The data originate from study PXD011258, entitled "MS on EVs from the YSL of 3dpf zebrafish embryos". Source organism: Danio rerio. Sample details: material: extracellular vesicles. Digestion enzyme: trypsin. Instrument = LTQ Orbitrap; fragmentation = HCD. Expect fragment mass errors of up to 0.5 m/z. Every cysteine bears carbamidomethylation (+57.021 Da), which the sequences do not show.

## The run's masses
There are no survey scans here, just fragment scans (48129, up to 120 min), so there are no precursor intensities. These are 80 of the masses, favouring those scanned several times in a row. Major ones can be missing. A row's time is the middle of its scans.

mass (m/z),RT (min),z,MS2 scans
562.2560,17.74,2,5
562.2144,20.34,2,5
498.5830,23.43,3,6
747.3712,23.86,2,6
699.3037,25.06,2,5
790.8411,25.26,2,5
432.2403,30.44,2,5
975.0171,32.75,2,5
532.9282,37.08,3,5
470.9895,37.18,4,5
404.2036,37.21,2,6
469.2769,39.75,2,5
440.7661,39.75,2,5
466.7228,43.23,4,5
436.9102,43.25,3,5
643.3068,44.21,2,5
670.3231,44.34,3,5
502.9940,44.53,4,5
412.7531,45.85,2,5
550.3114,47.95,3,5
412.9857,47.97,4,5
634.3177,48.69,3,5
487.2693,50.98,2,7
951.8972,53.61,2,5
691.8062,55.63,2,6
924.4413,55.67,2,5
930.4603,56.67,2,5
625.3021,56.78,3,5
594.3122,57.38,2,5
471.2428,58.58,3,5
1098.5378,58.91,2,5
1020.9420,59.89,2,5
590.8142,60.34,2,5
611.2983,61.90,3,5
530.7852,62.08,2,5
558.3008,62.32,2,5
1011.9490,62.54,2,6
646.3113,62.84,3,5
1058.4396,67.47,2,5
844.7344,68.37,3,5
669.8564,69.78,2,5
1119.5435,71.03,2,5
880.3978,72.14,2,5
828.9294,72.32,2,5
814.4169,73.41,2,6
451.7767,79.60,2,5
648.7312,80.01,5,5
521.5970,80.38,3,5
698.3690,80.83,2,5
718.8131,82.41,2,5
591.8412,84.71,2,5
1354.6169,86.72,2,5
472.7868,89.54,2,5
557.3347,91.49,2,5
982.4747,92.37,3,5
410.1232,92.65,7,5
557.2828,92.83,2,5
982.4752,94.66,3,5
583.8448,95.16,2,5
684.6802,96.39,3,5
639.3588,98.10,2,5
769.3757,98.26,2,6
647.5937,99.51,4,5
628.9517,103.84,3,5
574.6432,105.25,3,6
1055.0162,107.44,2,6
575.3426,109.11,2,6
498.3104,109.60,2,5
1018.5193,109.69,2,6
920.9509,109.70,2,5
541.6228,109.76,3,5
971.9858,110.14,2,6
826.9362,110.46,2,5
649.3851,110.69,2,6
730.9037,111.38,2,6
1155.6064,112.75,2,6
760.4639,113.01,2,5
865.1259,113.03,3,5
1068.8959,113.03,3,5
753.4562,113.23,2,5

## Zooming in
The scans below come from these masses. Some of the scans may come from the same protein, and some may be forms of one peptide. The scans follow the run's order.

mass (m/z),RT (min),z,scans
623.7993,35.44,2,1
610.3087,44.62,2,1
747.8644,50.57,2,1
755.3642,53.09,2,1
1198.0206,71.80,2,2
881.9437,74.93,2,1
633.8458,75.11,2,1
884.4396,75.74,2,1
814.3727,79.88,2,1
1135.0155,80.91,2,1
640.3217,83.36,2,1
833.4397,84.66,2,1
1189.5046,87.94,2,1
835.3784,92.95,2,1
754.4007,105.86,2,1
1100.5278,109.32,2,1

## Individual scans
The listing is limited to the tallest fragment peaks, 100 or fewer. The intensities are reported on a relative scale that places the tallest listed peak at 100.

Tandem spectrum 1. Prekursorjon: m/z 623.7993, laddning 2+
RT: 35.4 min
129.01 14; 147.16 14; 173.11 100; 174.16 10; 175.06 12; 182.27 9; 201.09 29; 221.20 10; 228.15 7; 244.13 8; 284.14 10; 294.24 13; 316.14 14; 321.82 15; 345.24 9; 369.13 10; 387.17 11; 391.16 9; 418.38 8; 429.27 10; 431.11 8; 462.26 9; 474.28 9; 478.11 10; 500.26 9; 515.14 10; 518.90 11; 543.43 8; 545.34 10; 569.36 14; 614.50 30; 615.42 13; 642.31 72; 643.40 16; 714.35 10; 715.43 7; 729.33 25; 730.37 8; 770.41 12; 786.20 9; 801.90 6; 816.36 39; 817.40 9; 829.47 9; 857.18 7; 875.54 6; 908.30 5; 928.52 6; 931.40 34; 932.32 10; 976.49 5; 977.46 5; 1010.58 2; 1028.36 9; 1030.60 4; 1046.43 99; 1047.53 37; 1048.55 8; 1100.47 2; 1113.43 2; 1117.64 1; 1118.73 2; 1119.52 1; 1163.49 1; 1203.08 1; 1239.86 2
Possible peptides: {"SLDDSSPAEVAR": "99%"}
From: Neural cell adhesion molecule 1a isoform X3 (ncam1a, A0AB32TG64)
Fragment assignments: 173.11 a2, 175.06 y1, 201.09 b2, 228.15 y2-H2O, 316.14 b3, 321.82 y6^2, 345.24 y3, 431.11 b4, 474.28 y4, 500.26 b5-H2O, 545.34 y5, 642.31 y6, 643.40 y6 isotope, 729.33 y7, 730.37 y7 isotope, 816.36 y8, 817.40 y8 isotope, 931.40 y9, 932.32 y9 isotope, 1046.43 y10, 1047.53 y10 isotope

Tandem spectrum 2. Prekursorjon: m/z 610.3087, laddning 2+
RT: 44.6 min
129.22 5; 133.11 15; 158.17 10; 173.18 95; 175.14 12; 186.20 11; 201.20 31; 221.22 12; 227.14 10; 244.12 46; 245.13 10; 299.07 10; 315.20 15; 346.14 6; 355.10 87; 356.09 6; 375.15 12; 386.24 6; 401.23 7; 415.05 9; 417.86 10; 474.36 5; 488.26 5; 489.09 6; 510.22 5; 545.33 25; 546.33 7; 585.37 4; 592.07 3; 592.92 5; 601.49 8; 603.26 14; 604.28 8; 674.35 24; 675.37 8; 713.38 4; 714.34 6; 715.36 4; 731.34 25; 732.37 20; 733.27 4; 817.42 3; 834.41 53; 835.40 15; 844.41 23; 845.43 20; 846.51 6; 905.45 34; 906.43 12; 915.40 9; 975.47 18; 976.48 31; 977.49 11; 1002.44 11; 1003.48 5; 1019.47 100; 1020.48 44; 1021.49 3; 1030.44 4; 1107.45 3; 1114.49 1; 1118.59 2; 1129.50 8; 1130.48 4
Possible peptides: {"TVNACEGSILR": "99%"}
From: a variant or close relative of Uncharacterized protein isoform X1 (si:ch211-226h8.14, A0AC58IF52)
Fragment assignments: 158.17 y1-NH3, 173.18 a2, 175.14 y1, 201.20 b2, 315.20 b3, 386.24 b4, 401.23 y3, 417.86 y7^2, 488.26 y4, 510.22 y9^2, 545.33 y5, 601.49 parent-H2O^2, 674.35 y6, 714.34 b7-H2O, 817.42 y7-NH3, 834.41 y7, 835.40 y7 isotope, 905.45 y8, 906.43 y8 isotope, 915.40 b9-NH3, 1002.44 y9-NH3, 1003.48 y9-NH3 isotope, 1019.47 y9, 1020.48 y9 isotope, 1118.59 y10

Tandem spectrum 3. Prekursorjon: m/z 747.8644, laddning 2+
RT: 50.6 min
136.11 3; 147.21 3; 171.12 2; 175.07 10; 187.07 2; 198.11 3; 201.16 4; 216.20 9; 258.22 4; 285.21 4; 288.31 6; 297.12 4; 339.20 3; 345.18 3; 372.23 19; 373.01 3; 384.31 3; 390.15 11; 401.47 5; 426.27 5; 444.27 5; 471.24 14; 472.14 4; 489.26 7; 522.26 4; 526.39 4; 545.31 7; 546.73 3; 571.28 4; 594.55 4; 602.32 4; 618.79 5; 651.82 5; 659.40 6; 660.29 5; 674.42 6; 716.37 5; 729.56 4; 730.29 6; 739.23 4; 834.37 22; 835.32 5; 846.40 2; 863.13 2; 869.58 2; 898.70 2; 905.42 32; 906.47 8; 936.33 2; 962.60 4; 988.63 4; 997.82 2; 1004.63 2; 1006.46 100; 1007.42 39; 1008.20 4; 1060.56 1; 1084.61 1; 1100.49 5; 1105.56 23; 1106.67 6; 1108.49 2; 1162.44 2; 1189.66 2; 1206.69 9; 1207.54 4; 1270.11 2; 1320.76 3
Possible peptides: {"SSNTVTACEGSILR": "99%"}
From: a variant or close relative of Uncharacterized protein isoform X1 (si:ch211-226h8.14, A0AC58IF52)
Fragment assignments: 147.21 a2, 175.07 y1 or b2, 288.31 y2, 372.23 b4-H2O, 384.31 y3-NH3, 390.15 b4, 471.24 b5-H2O or y4-NH3, 489.26 b5, 545.31 y5, 674.42 y6, 834.37 y7, 835.32 y7 isotope, 905.42 y8, 906.47 y8 isotope, 1006.46 y9, 1105.56 y10, 1106.67 y10 isotope, 1206.69 y11, 1207.54 b12

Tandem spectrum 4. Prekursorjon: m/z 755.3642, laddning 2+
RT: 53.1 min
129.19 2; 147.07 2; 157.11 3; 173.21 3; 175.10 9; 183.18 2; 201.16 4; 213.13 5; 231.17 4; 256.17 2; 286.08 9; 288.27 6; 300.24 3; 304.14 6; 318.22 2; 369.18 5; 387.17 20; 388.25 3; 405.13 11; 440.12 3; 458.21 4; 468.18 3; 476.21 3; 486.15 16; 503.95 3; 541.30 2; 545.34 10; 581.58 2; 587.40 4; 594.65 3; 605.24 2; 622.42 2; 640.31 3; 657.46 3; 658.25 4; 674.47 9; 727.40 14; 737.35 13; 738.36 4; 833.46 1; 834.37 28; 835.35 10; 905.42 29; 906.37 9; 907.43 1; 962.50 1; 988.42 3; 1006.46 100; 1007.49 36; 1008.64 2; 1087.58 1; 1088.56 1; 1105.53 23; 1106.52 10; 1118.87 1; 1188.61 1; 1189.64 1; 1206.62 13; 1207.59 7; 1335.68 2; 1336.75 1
Possible peptides: {"SSETVTACEGSILR": "99%"}
From: Uncharacterized protein isoform X1 (si:ch211-226h8.14, A0AC58IF52)
Fragment assignments: 147.07 a2, 175.10 b2 or y1, 286.08 b3-H2O, 288.27 y2, 304.14 b3, 387.17 b4-H2O, 388.25 b4-H2O isotope, 405.13 b4, 476.21 a5, 486.15 b5-H2O, 503.95 y9^2, 545.34 y5, 587.40 b6-H2O, 605.24 b6, 657.46 y6-NH3, 658.25 b7-H2O, 674.47 y6, 834.37 y7, 835.35 y7 isotope, 905.42 y8, 906.37 y8 isotope, 988.42 y9-H2O, 1006.46 y9, 1007.49 y9 isotope, 1087.58 y10-H2O, 1088.56 y10-NH3, 1105.53 y10, 1106.52 y10 isotope, 1188.61 y11-H2O, 1206.62 y11, 1207.59 y11 isotope

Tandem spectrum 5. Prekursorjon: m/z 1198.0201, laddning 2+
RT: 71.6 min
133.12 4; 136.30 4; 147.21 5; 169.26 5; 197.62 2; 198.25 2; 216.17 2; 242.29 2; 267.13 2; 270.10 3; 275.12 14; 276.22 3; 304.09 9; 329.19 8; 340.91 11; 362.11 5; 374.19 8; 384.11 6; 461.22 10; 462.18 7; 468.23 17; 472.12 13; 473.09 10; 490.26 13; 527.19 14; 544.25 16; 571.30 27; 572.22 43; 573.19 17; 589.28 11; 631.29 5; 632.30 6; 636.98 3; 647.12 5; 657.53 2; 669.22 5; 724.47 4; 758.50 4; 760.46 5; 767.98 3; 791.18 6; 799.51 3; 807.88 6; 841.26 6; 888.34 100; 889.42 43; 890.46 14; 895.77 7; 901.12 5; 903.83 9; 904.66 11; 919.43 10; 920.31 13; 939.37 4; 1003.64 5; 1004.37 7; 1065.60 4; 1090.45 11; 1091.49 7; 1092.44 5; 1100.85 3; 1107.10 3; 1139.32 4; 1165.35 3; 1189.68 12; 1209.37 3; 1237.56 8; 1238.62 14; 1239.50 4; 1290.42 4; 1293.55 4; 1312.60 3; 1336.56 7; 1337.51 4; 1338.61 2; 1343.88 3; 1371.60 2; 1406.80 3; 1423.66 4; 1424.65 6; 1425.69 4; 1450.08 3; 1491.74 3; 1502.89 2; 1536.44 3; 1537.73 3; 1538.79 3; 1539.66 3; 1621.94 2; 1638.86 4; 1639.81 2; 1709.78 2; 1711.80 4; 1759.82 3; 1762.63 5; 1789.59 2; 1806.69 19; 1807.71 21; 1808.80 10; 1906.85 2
Possible peptides: {"QSCNVPATNSVFSDPCYGTYK": "99%"}
From: Uncharacterized protein isoform X1 (si:ch211-226h8.14, A0AC58IF52)
Fragment assignments: 147.21 y1, 216.17 b2, 468.23 y4, 472.12 b4-H2O, 490.26 b4, 571.30 b5-H2O, 572.22 b5-NH3, 573.19 b5-NH3 isotope, 589.28 b5, 631.29 y5, 669.22 b6-NH3, 791.18 y6, 841.26 b8-NH3, 888.34 y7, 889.42 y7 isotope, 903.83 y16^2, 1090.45 y9, 1091.49 y9 isotope, 1237.56 y10, 1336.56 y11, 1337.51 y11 isotope, 1423.66 y12, 1537.73 y13, 1538.79 y13 isotope, 1709.78 y15, 1806.69 y16, 1807.71 y16 isotope

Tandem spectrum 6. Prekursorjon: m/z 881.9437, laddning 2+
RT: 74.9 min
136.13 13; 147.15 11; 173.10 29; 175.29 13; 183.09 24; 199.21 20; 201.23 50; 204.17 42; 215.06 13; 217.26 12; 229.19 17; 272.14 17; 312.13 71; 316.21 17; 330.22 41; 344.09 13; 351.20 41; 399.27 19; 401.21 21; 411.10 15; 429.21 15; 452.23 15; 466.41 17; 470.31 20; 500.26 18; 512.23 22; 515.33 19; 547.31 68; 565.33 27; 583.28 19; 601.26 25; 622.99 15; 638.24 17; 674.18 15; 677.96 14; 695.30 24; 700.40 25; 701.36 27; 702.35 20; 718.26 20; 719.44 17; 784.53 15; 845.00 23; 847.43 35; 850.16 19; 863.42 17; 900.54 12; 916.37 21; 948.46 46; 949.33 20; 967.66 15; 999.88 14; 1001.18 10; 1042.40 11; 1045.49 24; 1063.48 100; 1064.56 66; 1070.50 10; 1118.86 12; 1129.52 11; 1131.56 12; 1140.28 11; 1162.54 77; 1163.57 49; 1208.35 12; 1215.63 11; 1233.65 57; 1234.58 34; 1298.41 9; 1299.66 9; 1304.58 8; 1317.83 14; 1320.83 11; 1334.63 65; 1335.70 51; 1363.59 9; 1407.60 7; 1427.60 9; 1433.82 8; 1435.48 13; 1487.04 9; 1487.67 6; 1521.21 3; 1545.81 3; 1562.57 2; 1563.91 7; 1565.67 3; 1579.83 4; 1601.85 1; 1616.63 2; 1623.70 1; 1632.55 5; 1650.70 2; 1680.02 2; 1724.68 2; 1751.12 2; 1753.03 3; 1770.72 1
Possible peptides: {"LSEVTAVDTEGNPVFGK": "99%"}
From: Apolipoprotein B-100 (apobb.2, A0A8M1RMK1)
Fragment assignments: 147.15 y1, 173.10 a2, 183.09 b2-H2O, 201.23 b2, 204.17 y2, 312.13 b3-H2O, 330.22 b3, 351.20 y3, 401.21 a4, 429.21 b4, 512.23 b5-H2O, 547.31 y5, 583.28 b6-H2O, 601.26 b6, 700.40 b7, 701.36 y7-NH3, 718.26 y7, 847.43 y8, 916.37 b9, 948.46 y9, 949.33 y9 isotope, 1045.49 b10, 1063.48 y10, 1064.56 y10 isotope, 1162.54 y11, 1163.57 y11 isotope, 1215.63 y12-H2O, 1233.65 y12, 1234.58 y12 isotope, 1334.63 y13, 1335.70 y13 isotope, 1433.82 y14, 1545.81 y15-NH3, 1616.63 b16

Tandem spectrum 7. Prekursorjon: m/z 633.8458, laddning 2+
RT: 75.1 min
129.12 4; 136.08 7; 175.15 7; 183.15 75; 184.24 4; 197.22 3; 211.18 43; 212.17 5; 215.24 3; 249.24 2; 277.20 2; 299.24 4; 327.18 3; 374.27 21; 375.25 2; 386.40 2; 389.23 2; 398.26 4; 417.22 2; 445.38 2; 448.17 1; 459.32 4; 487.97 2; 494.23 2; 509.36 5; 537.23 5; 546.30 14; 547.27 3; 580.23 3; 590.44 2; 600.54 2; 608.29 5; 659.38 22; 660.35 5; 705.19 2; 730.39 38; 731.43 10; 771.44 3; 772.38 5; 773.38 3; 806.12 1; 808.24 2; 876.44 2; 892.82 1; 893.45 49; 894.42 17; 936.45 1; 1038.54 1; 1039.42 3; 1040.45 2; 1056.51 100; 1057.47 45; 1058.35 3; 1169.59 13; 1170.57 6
Possible peptides: {"PIYYALSNAVR": "99%"}
From: Apolipoprotein B-100 (apobb.2, A0A8M1RMK1)
Fragment assignments: 136.08 Imm-Y, 175.15 y1, 183.15 a2, 211.18 b2, 327.18 y3-H2O, 374.27 b3, 375.25 b3 isotope, 459.32 y4, 509.36 a4, 537.23 b4, 546.30 y5, 547.27 y5 isotope, 580.23 a5, 608.29 b5, 659.38 y6, 660.35 y6 isotope, 730.39 y7, 731.43 y7 isotope, 893.45 y8, 894.42 y8 isotope, 1038.54 y9-H2O, 1039.42 y9-NH3, 1040.45 y9-NH3 isotope, 1056.51 y9, 1057.47 y9 isotope, 1169.59 y10, 1170.57 y10 isotope

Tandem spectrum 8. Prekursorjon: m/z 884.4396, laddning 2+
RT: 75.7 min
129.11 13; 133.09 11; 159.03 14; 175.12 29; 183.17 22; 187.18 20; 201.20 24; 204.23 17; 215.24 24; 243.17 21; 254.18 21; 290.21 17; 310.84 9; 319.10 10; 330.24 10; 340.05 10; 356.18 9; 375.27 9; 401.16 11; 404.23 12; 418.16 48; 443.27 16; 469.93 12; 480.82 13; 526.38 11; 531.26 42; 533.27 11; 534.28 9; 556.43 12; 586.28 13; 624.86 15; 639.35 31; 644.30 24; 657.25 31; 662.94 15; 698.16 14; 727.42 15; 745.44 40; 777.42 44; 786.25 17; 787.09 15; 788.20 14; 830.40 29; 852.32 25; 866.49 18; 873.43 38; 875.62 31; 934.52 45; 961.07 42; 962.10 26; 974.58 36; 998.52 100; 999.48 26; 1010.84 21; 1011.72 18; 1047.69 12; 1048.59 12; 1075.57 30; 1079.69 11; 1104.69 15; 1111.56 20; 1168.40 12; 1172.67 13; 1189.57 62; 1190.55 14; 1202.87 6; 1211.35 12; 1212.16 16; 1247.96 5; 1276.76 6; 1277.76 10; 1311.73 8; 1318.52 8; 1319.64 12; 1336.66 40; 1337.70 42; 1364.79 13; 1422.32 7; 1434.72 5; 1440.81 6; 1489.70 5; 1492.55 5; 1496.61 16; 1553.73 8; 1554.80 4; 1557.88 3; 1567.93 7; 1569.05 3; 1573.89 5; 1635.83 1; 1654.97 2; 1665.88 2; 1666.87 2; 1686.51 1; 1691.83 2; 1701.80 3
Possible peptides: {"LSACFNTTQTLIQDR": "99%"}
From: Phosphoribosylformylglycinamidine synthase (pfas, Q5TZ72)
Fragment assignments: 175.12 y1, 183.17 b2-H2O, 201.20 b2, 254.18 b3-H2O, 290.21 y2, 401.16 y3-NH3, 404.23 a4, 418.16 y3, 531.26 y4, 644.30 y5, 727.42 y6-H2O, 745.44 y6, 873.43 y7, 875.62 parent-H2O^2, 974.58 y8, 1075.57 y9, 1189.57 y10, 1190.55 y10 isotope, 1319.64 y11-NH3, 1336.66 y11, 1337.70 y11 isotope, 1496.61 y12

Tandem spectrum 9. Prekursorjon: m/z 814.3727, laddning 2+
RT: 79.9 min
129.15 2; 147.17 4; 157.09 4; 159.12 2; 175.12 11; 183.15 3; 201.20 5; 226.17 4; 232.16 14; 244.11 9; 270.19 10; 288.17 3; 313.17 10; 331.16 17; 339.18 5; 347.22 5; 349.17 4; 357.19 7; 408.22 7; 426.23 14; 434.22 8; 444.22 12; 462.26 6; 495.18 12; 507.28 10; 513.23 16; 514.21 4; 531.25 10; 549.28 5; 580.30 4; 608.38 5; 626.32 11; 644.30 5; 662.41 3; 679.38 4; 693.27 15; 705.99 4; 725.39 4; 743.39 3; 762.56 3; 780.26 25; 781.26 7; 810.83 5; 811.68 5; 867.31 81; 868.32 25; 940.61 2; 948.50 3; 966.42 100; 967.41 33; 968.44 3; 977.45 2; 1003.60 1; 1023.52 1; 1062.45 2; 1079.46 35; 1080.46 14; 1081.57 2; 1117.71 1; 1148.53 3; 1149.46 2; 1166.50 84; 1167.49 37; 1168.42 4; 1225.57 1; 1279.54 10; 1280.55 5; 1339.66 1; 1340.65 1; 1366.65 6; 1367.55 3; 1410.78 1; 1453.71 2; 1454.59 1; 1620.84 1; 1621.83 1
Possible peptides: {"SSSSLSIVSSWCDGR": "99%"}
From: Uncharacterized protein isoform X1 (si:ch211-226h8.14, A0AC58IF52)
Fragment assignments: 147.17 a2, 159.12 Imm-W, 175.12 y1 or b2, 232.16 y2, 244.11 b3-H2O, 331.16 b4-H2O, 347.22 y3, 349.17 b4, 434.22 a5 or y7^2, 444.22 b5-H2O, 462.26 b5, 507.28 y4, 531.25 b6-H2O, 549.28 b6, 644.30 b7-H2O, 662.41 b7, 693.27 y5, 743.39 b8-H2O, 780.26 y6, 781.26 y6 isotope, 867.31 y7, 868.32 y7 isotope, 948.50 y8-H2O, 966.42 y8, 967.41 y8 isotope, 1062.45 y9-NH3, 1079.46 y9, 1080.46 y9 isotope, 1148.53 y10-H2O, 1166.50 y10, 1167.49 y10 isotope, 1279.54 y11, 1280.55 y11 isotope, 1366.65 y12, 1367.55 y12 isotope

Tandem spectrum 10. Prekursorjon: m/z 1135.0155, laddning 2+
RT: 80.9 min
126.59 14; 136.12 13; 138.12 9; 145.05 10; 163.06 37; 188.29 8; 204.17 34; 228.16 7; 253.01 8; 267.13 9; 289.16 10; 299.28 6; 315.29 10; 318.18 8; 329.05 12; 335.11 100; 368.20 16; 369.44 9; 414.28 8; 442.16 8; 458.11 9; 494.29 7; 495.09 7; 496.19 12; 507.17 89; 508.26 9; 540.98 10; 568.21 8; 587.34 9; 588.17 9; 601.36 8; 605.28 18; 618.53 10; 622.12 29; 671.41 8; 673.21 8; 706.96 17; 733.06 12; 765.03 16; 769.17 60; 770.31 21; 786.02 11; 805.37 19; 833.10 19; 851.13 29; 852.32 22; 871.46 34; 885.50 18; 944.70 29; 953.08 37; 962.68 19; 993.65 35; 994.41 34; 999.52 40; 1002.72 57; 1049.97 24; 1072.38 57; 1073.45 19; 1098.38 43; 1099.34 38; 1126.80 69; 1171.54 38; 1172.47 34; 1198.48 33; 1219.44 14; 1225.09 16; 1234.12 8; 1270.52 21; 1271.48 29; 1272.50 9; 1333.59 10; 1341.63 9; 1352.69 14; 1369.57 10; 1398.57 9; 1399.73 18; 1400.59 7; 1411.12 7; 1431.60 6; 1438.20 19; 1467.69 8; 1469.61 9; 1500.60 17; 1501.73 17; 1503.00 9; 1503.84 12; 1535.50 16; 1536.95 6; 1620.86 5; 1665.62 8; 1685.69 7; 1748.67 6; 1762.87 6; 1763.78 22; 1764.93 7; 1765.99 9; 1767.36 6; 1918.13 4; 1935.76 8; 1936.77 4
Possible peptides: {"GILGYTEHQVVSTDFN(+0.98)GDCR": "98%"}
From: Glyceraldehyde-3-phosphate dehydrogenase (gapdh, Q5XJ10)
Fragment assignments: 136.12 Imm-Y, 318.18 y2-NH3, 335.11 y2, 507.17 y4, 508.26 y4 isotope, 587.34 b6-H2O, 605.28 b6, 622.12 y5, 769.17 y6, 770.31 y6 isotope, 833.10 y14^2, 871.46 b8, 993.65 y17^2, 999.52 b9, 1049.97 y18^2, 1072.38 y9, 1073.45 y9 isotope, 1098.38 b10, 1126.80 parent-NH3^2, 1171.54 y10, 1172.47 y10 isotope, 1270.52 y11, 1398.57 y12, 1500.60 b14, 1501.73 b14 isotope, 1535.50 y13, 1748.67 y15-NH3, 1762.87 b16

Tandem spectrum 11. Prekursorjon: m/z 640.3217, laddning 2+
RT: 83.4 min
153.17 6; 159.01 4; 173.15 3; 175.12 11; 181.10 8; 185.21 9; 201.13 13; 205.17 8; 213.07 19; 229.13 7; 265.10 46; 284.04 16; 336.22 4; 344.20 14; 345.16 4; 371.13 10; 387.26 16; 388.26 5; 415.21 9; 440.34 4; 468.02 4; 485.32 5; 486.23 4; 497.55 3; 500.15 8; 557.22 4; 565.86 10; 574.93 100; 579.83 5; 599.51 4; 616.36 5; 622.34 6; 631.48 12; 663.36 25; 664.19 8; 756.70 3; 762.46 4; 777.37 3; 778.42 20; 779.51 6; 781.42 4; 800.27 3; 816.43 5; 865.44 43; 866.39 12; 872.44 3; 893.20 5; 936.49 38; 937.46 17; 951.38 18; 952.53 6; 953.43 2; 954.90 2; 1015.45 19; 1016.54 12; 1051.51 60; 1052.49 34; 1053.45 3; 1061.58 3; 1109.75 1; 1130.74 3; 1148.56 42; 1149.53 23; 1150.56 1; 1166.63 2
Possible peptides: {"MPDASDYIVLR": "99%"}
From: Neural cell adhesion molecule 1a isoform X3 (ncam1a, A0AB32TG64)
Fragment assignments: 175.12 y1, 201.13 a2, 229.13 b2, 344.20 b3, 387.26 y3, 388.26 y3 isotope, 415.21 b4, 565.86 y10-H2O^2, 574.93 y10^2, 631.48 parent-H2O^2, 663.36 y5, 664.19 y5 isotope, 778.42 y6, 779.51 y6 isotope, 865.44 y7, 866.39 y7 isotope, 893.20 b8, 936.49 y8, 937.46 y8 isotope, 1051.51 y9, 1052.49 y9 isotope, 1148.56 y10, 1149.53 y10 isotope

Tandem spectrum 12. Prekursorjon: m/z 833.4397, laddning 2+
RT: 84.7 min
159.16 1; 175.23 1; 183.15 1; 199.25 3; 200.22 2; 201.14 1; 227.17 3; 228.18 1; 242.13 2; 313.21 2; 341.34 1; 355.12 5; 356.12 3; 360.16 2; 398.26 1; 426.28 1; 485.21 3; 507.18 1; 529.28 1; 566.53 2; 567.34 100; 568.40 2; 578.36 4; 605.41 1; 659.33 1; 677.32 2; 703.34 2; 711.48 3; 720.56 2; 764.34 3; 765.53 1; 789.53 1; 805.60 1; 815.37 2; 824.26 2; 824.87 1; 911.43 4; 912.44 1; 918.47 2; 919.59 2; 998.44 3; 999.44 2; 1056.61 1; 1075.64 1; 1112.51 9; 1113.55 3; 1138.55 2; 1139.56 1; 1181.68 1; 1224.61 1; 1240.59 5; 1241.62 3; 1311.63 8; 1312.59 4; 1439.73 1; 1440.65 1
Possible peptides: {"LLQAQNSFSVAFANR": "99%"}
From: Apolipoprotein B-100 (apobb.2, A0A8M1RMK1)
Fragment assignments: 199.25 a2, 227.17 b2, 355.12 b3, 360.16 y3, 578.36 y5, 677.32 y6, 711.48 y13-H2O^2, 720.56 y13^2, 764.34 y7, 765.53 y7 isotope, 911.43 y8, 912.44 y8 isotope, 998.44 y9, 999.44 y9 isotope, 1112.51 y10, 1113.55 y10 isotope, 1240.59 y11, 1241.62 y11 isotope, 1311.63 y12, 1312.59 y12 isotope

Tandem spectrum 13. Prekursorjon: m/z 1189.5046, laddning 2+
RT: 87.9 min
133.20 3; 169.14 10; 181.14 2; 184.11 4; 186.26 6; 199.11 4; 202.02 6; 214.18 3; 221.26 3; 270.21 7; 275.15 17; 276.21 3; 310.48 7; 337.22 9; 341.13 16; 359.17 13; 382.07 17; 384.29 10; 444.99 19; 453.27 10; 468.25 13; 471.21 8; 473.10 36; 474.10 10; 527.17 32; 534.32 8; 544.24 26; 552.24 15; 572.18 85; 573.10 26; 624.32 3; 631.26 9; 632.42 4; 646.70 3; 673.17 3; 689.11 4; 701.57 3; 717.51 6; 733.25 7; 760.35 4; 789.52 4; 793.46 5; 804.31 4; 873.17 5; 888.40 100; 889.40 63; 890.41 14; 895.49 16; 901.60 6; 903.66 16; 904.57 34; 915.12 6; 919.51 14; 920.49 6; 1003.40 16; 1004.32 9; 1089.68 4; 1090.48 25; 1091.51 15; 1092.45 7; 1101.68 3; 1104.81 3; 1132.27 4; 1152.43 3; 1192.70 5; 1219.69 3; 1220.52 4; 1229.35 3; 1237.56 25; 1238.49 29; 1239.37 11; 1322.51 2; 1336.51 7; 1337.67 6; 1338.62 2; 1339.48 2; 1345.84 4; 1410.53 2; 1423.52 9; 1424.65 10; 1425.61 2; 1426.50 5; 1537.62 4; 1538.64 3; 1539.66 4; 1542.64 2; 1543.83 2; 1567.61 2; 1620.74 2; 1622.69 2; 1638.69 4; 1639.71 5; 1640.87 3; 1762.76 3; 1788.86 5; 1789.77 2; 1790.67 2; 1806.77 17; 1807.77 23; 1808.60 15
Compared with scan 5, the neutral mass is about 17.03 Da lighter. The peaks in common include scan 5's y5, y7, y9, y10, y11, y12, y13 and y16. Shifted by that mass: that scan's b2 to 199.11, b4 to 473.10, b5 to 572.18.
Possible peptides: {"(-17.03)-QSCNVPATNSVFSDPCYGTYK": "99%"}
From: Uncharacterized protein isoform X1 (si:ch211-226h8.14, A0AC58IF52)
Fragment assignments: 181.14 b2-H2O, 199.11 b2, 341.13 b3-H2O, 359.17 b3, 468.25 y4, 473.10 b4, 474.10 b4 isotope, 544.24 a5, 572.18 b5, 573.10 b5 isotope, 631.26 y5, 632.42 y5 isotope, 888.40 y7, 889.40 y7 isotope, 1003.40 y8, 1004.32 y8 isotope, 1090.48 y9, 1091.51 y9 isotope, 1220.52 y10-NH3, 1237.56 y10, 1336.51 y11, 1337.67 y11 isotope, 1423.52 y12, 1424.65 y12 isotope, 1537.62 y13, 1538.64 y13 isotope, 1620.74 y14-H2O, 1638.69 y14, 1788.86 y16-H2O, 1806.77 y16, 1807.77 y16 isotope

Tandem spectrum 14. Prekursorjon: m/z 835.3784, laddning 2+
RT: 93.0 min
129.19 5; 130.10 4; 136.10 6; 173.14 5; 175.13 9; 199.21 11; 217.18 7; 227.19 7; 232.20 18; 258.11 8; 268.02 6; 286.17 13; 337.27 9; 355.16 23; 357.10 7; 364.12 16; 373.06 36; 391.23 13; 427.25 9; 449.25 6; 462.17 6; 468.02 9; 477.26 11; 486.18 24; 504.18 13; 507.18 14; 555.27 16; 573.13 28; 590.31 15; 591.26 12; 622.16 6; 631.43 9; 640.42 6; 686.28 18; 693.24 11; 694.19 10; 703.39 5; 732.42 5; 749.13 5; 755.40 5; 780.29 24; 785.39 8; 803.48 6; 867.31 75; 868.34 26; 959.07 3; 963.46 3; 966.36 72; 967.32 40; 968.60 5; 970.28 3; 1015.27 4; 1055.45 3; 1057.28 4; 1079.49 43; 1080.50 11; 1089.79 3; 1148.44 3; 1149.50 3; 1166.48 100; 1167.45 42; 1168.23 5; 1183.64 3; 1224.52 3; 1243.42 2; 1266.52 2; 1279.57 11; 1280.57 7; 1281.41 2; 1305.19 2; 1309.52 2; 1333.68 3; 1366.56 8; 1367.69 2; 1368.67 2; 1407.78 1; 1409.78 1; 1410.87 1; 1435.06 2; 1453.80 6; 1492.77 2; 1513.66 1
Against scan 9, this peptide measures about 42.01 Da heavier. Recurring here: scan 9's y5, y6, y7, y8, y9, y10, y11 and y12. Shifted by that mass: scan 9's b4 to 391.23, b5 to 504.18, b6 to 591.26.
Possible peptides: {"(+42.01)-SSSSLSIVSSWCDGR": "85%"}
From: Uncharacterized protein isoform X1 (si:ch211-226h8.14, A0AC58IF52)
Fragment assignments: 175.13 y1, 217.18 b2, 232.20 y2, 286.17 b3-H2O, 373.06 b4-H2O, 391.23 b4, 486.18 b5-H2O, 504.18 b5, 507.18 y4, 573.13 b6-H2O, 591.26 b6, 631.43 y11-H2O^2, 640.42 y11^2, 686.28 b7-H2O, 693.24 y5, 780.29 y6, 785.39 b8-H2O, 803.48 b8, 867.31 y7, 868.34 y7 isotope, 966.36 y8, 967.32 y8 isotope, 1079.49 y9, 1080.50 y9 isotope, 1148.44 y10-H2O, 1166.48 y10, 1167.45 y10 isotope, 1279.57 y11, 1280.57 y11 isotope, 1366.56 y12, 1367.69 y12 isotope, 1453.80 y13

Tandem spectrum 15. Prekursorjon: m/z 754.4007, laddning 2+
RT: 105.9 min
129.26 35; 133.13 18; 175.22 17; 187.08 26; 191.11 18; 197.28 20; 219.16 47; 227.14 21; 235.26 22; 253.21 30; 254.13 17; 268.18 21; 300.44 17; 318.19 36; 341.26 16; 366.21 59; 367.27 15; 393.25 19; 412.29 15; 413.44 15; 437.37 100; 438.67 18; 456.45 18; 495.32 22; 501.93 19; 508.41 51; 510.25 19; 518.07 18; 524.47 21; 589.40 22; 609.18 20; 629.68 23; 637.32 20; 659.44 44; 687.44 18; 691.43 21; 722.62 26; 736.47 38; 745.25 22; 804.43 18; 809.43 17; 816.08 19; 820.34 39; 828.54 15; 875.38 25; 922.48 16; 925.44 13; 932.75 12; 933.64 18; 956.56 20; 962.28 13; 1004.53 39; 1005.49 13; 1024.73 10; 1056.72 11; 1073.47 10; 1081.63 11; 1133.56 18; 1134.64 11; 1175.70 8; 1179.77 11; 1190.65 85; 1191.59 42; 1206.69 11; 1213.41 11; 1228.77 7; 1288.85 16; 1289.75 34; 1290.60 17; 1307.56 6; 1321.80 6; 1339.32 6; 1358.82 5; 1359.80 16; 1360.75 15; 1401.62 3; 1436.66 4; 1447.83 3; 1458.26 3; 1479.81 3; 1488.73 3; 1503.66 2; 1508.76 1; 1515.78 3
Possible peptides: {"M(+15.99)AVGEALTNLVFAR": "99%"}
From: Phosphoribosylformylglycinamidine synthase (pfas, Q5TZ72)
Fragment assignments: 175.22 y1, 191.11 a2, 219.16 b2, 318.19 b3, 393.25 y3, 745.25 parent-H2O^2, 820.34 y7, 933.64 y8, 1004.53 y9, 1005.49 y9 isotope, 1133.56 y10, 1134.64 y10 isotope, 1190.65 y11, 1191.59 y11 isotope, 1289.75 y12, 1290.60 y12 isotope, 1360.75 y13

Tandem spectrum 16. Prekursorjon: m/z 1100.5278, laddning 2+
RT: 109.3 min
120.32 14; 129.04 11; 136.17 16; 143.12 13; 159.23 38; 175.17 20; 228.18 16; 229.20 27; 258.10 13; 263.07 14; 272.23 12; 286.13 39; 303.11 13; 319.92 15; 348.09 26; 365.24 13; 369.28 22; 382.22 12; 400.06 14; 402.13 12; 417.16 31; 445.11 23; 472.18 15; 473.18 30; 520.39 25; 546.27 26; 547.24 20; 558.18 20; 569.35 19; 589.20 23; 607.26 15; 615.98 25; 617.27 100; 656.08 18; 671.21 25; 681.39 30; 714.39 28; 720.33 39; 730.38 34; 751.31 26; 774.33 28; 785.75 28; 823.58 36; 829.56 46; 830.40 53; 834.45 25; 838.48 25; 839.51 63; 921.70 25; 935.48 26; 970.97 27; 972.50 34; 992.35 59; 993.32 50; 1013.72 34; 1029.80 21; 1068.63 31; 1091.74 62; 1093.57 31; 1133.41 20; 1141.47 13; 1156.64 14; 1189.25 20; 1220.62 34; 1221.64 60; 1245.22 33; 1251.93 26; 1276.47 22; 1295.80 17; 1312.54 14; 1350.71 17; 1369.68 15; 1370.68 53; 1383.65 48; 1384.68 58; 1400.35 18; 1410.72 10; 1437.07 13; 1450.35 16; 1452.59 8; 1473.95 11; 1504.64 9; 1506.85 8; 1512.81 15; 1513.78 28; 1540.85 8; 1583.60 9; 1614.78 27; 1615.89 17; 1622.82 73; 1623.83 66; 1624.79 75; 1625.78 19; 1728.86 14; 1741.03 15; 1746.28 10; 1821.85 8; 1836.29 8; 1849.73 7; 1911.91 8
Possible peptides: {"GLDWNTEYEVYVIAENQR isolated at M+1": "90%", "GLDWN(+0.98)TEYEVYVIAENQR": "5%"}
From: Neural cell adhesion molecule 1a isoform X3 (ncam1a, A0AB32TG64)
Fragment assignments, taking the likeliest candidate: 136.17 Imm-Y, 143.12 a2, 159.23 Imm-W, 175.17 y1, 258.10 a3, 286.13 b3, 303.11 y2, 417.16 y3, 472.18 b4, 546.27 y4, 558.18 a5, 569.35 b5-NH3, 617.27 y5, 730.38 y6, 829.56 y7, 992.35 y8, 1220.62 y10, 1370.68 b11, 1383.65 y11, 1452.59 b12-NH3, 1512.81 y12

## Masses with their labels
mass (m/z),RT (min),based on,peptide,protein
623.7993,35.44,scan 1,SLDDSSPAEVAR,ncam1a
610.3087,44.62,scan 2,TVNACEGSILR,a variant or close relative of si:ch211-226h8.14
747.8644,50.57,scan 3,SSNTVTACEGSILR,a variant or close relative of si:ch211-226h8.14
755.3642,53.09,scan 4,SSETVTACEGSILR,si:ch211-226h8.14
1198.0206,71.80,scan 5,QSCNVPATNSVFSDPCYGTYK,si:ch211-226h8.14
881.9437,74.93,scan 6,LSEVTAVDTEGNPVFGK,apobb.2
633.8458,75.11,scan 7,PIYYALSNAVR,apobb.2
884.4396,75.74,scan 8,LSACFNTTQTLIQDR,pfas
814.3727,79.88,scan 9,SSSSLSIVSSWCDGR,si:ch211-226h8.14
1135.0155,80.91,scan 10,GILGYTEHQVVSTDFN(+0.98)GDCR,gapdh
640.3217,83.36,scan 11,MPDASDYIVLR,ncam1a
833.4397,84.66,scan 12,LLQAQNSFSVAFANR,apobb.2
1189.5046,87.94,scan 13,(-17.03)-QSCNVPATNSVFSDPCYGTYK,si:ch211-226h8.14
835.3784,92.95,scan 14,(+42.01)-SSSSLSIVSSWCDGR,si:ch211-226h8.14
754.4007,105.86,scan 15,M(+15.99)AVGEALTNLVFAR,pfas
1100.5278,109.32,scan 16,GLDWNTEYEVYVIAENQR isolated at M+1,ncam1a

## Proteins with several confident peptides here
- Scans 1, 11 and 16: 3 peptides of Neural cell adhesion molecule 1a isoform X3 (ncam1a, A0AB32TG64). These scans cover residues 648-676 and 882-893 of its 983 residues.
- Scans 2, 3, 4, 5, 9, 13 and 14: 5 peptides of Uncharacterized protein isoform X1 (si:ch211-226h8.14, A0AC58IF52) or of its close relatives.
- Scans 6, 7 and 12: 3 peptides of Apolipoprotein B-100 (apobb.2, A0A8M1RMK1). These scans cover residues 73-89, 407-417 and 1362-1376 of its 2633 residues.
- Scans 8 and 15: 2 peptides of Phosphoribosylformylglycinamidine synthase (pfas, Q5TZ72). These scans cover residues 731-744 and 877-891 of its 1314 residues.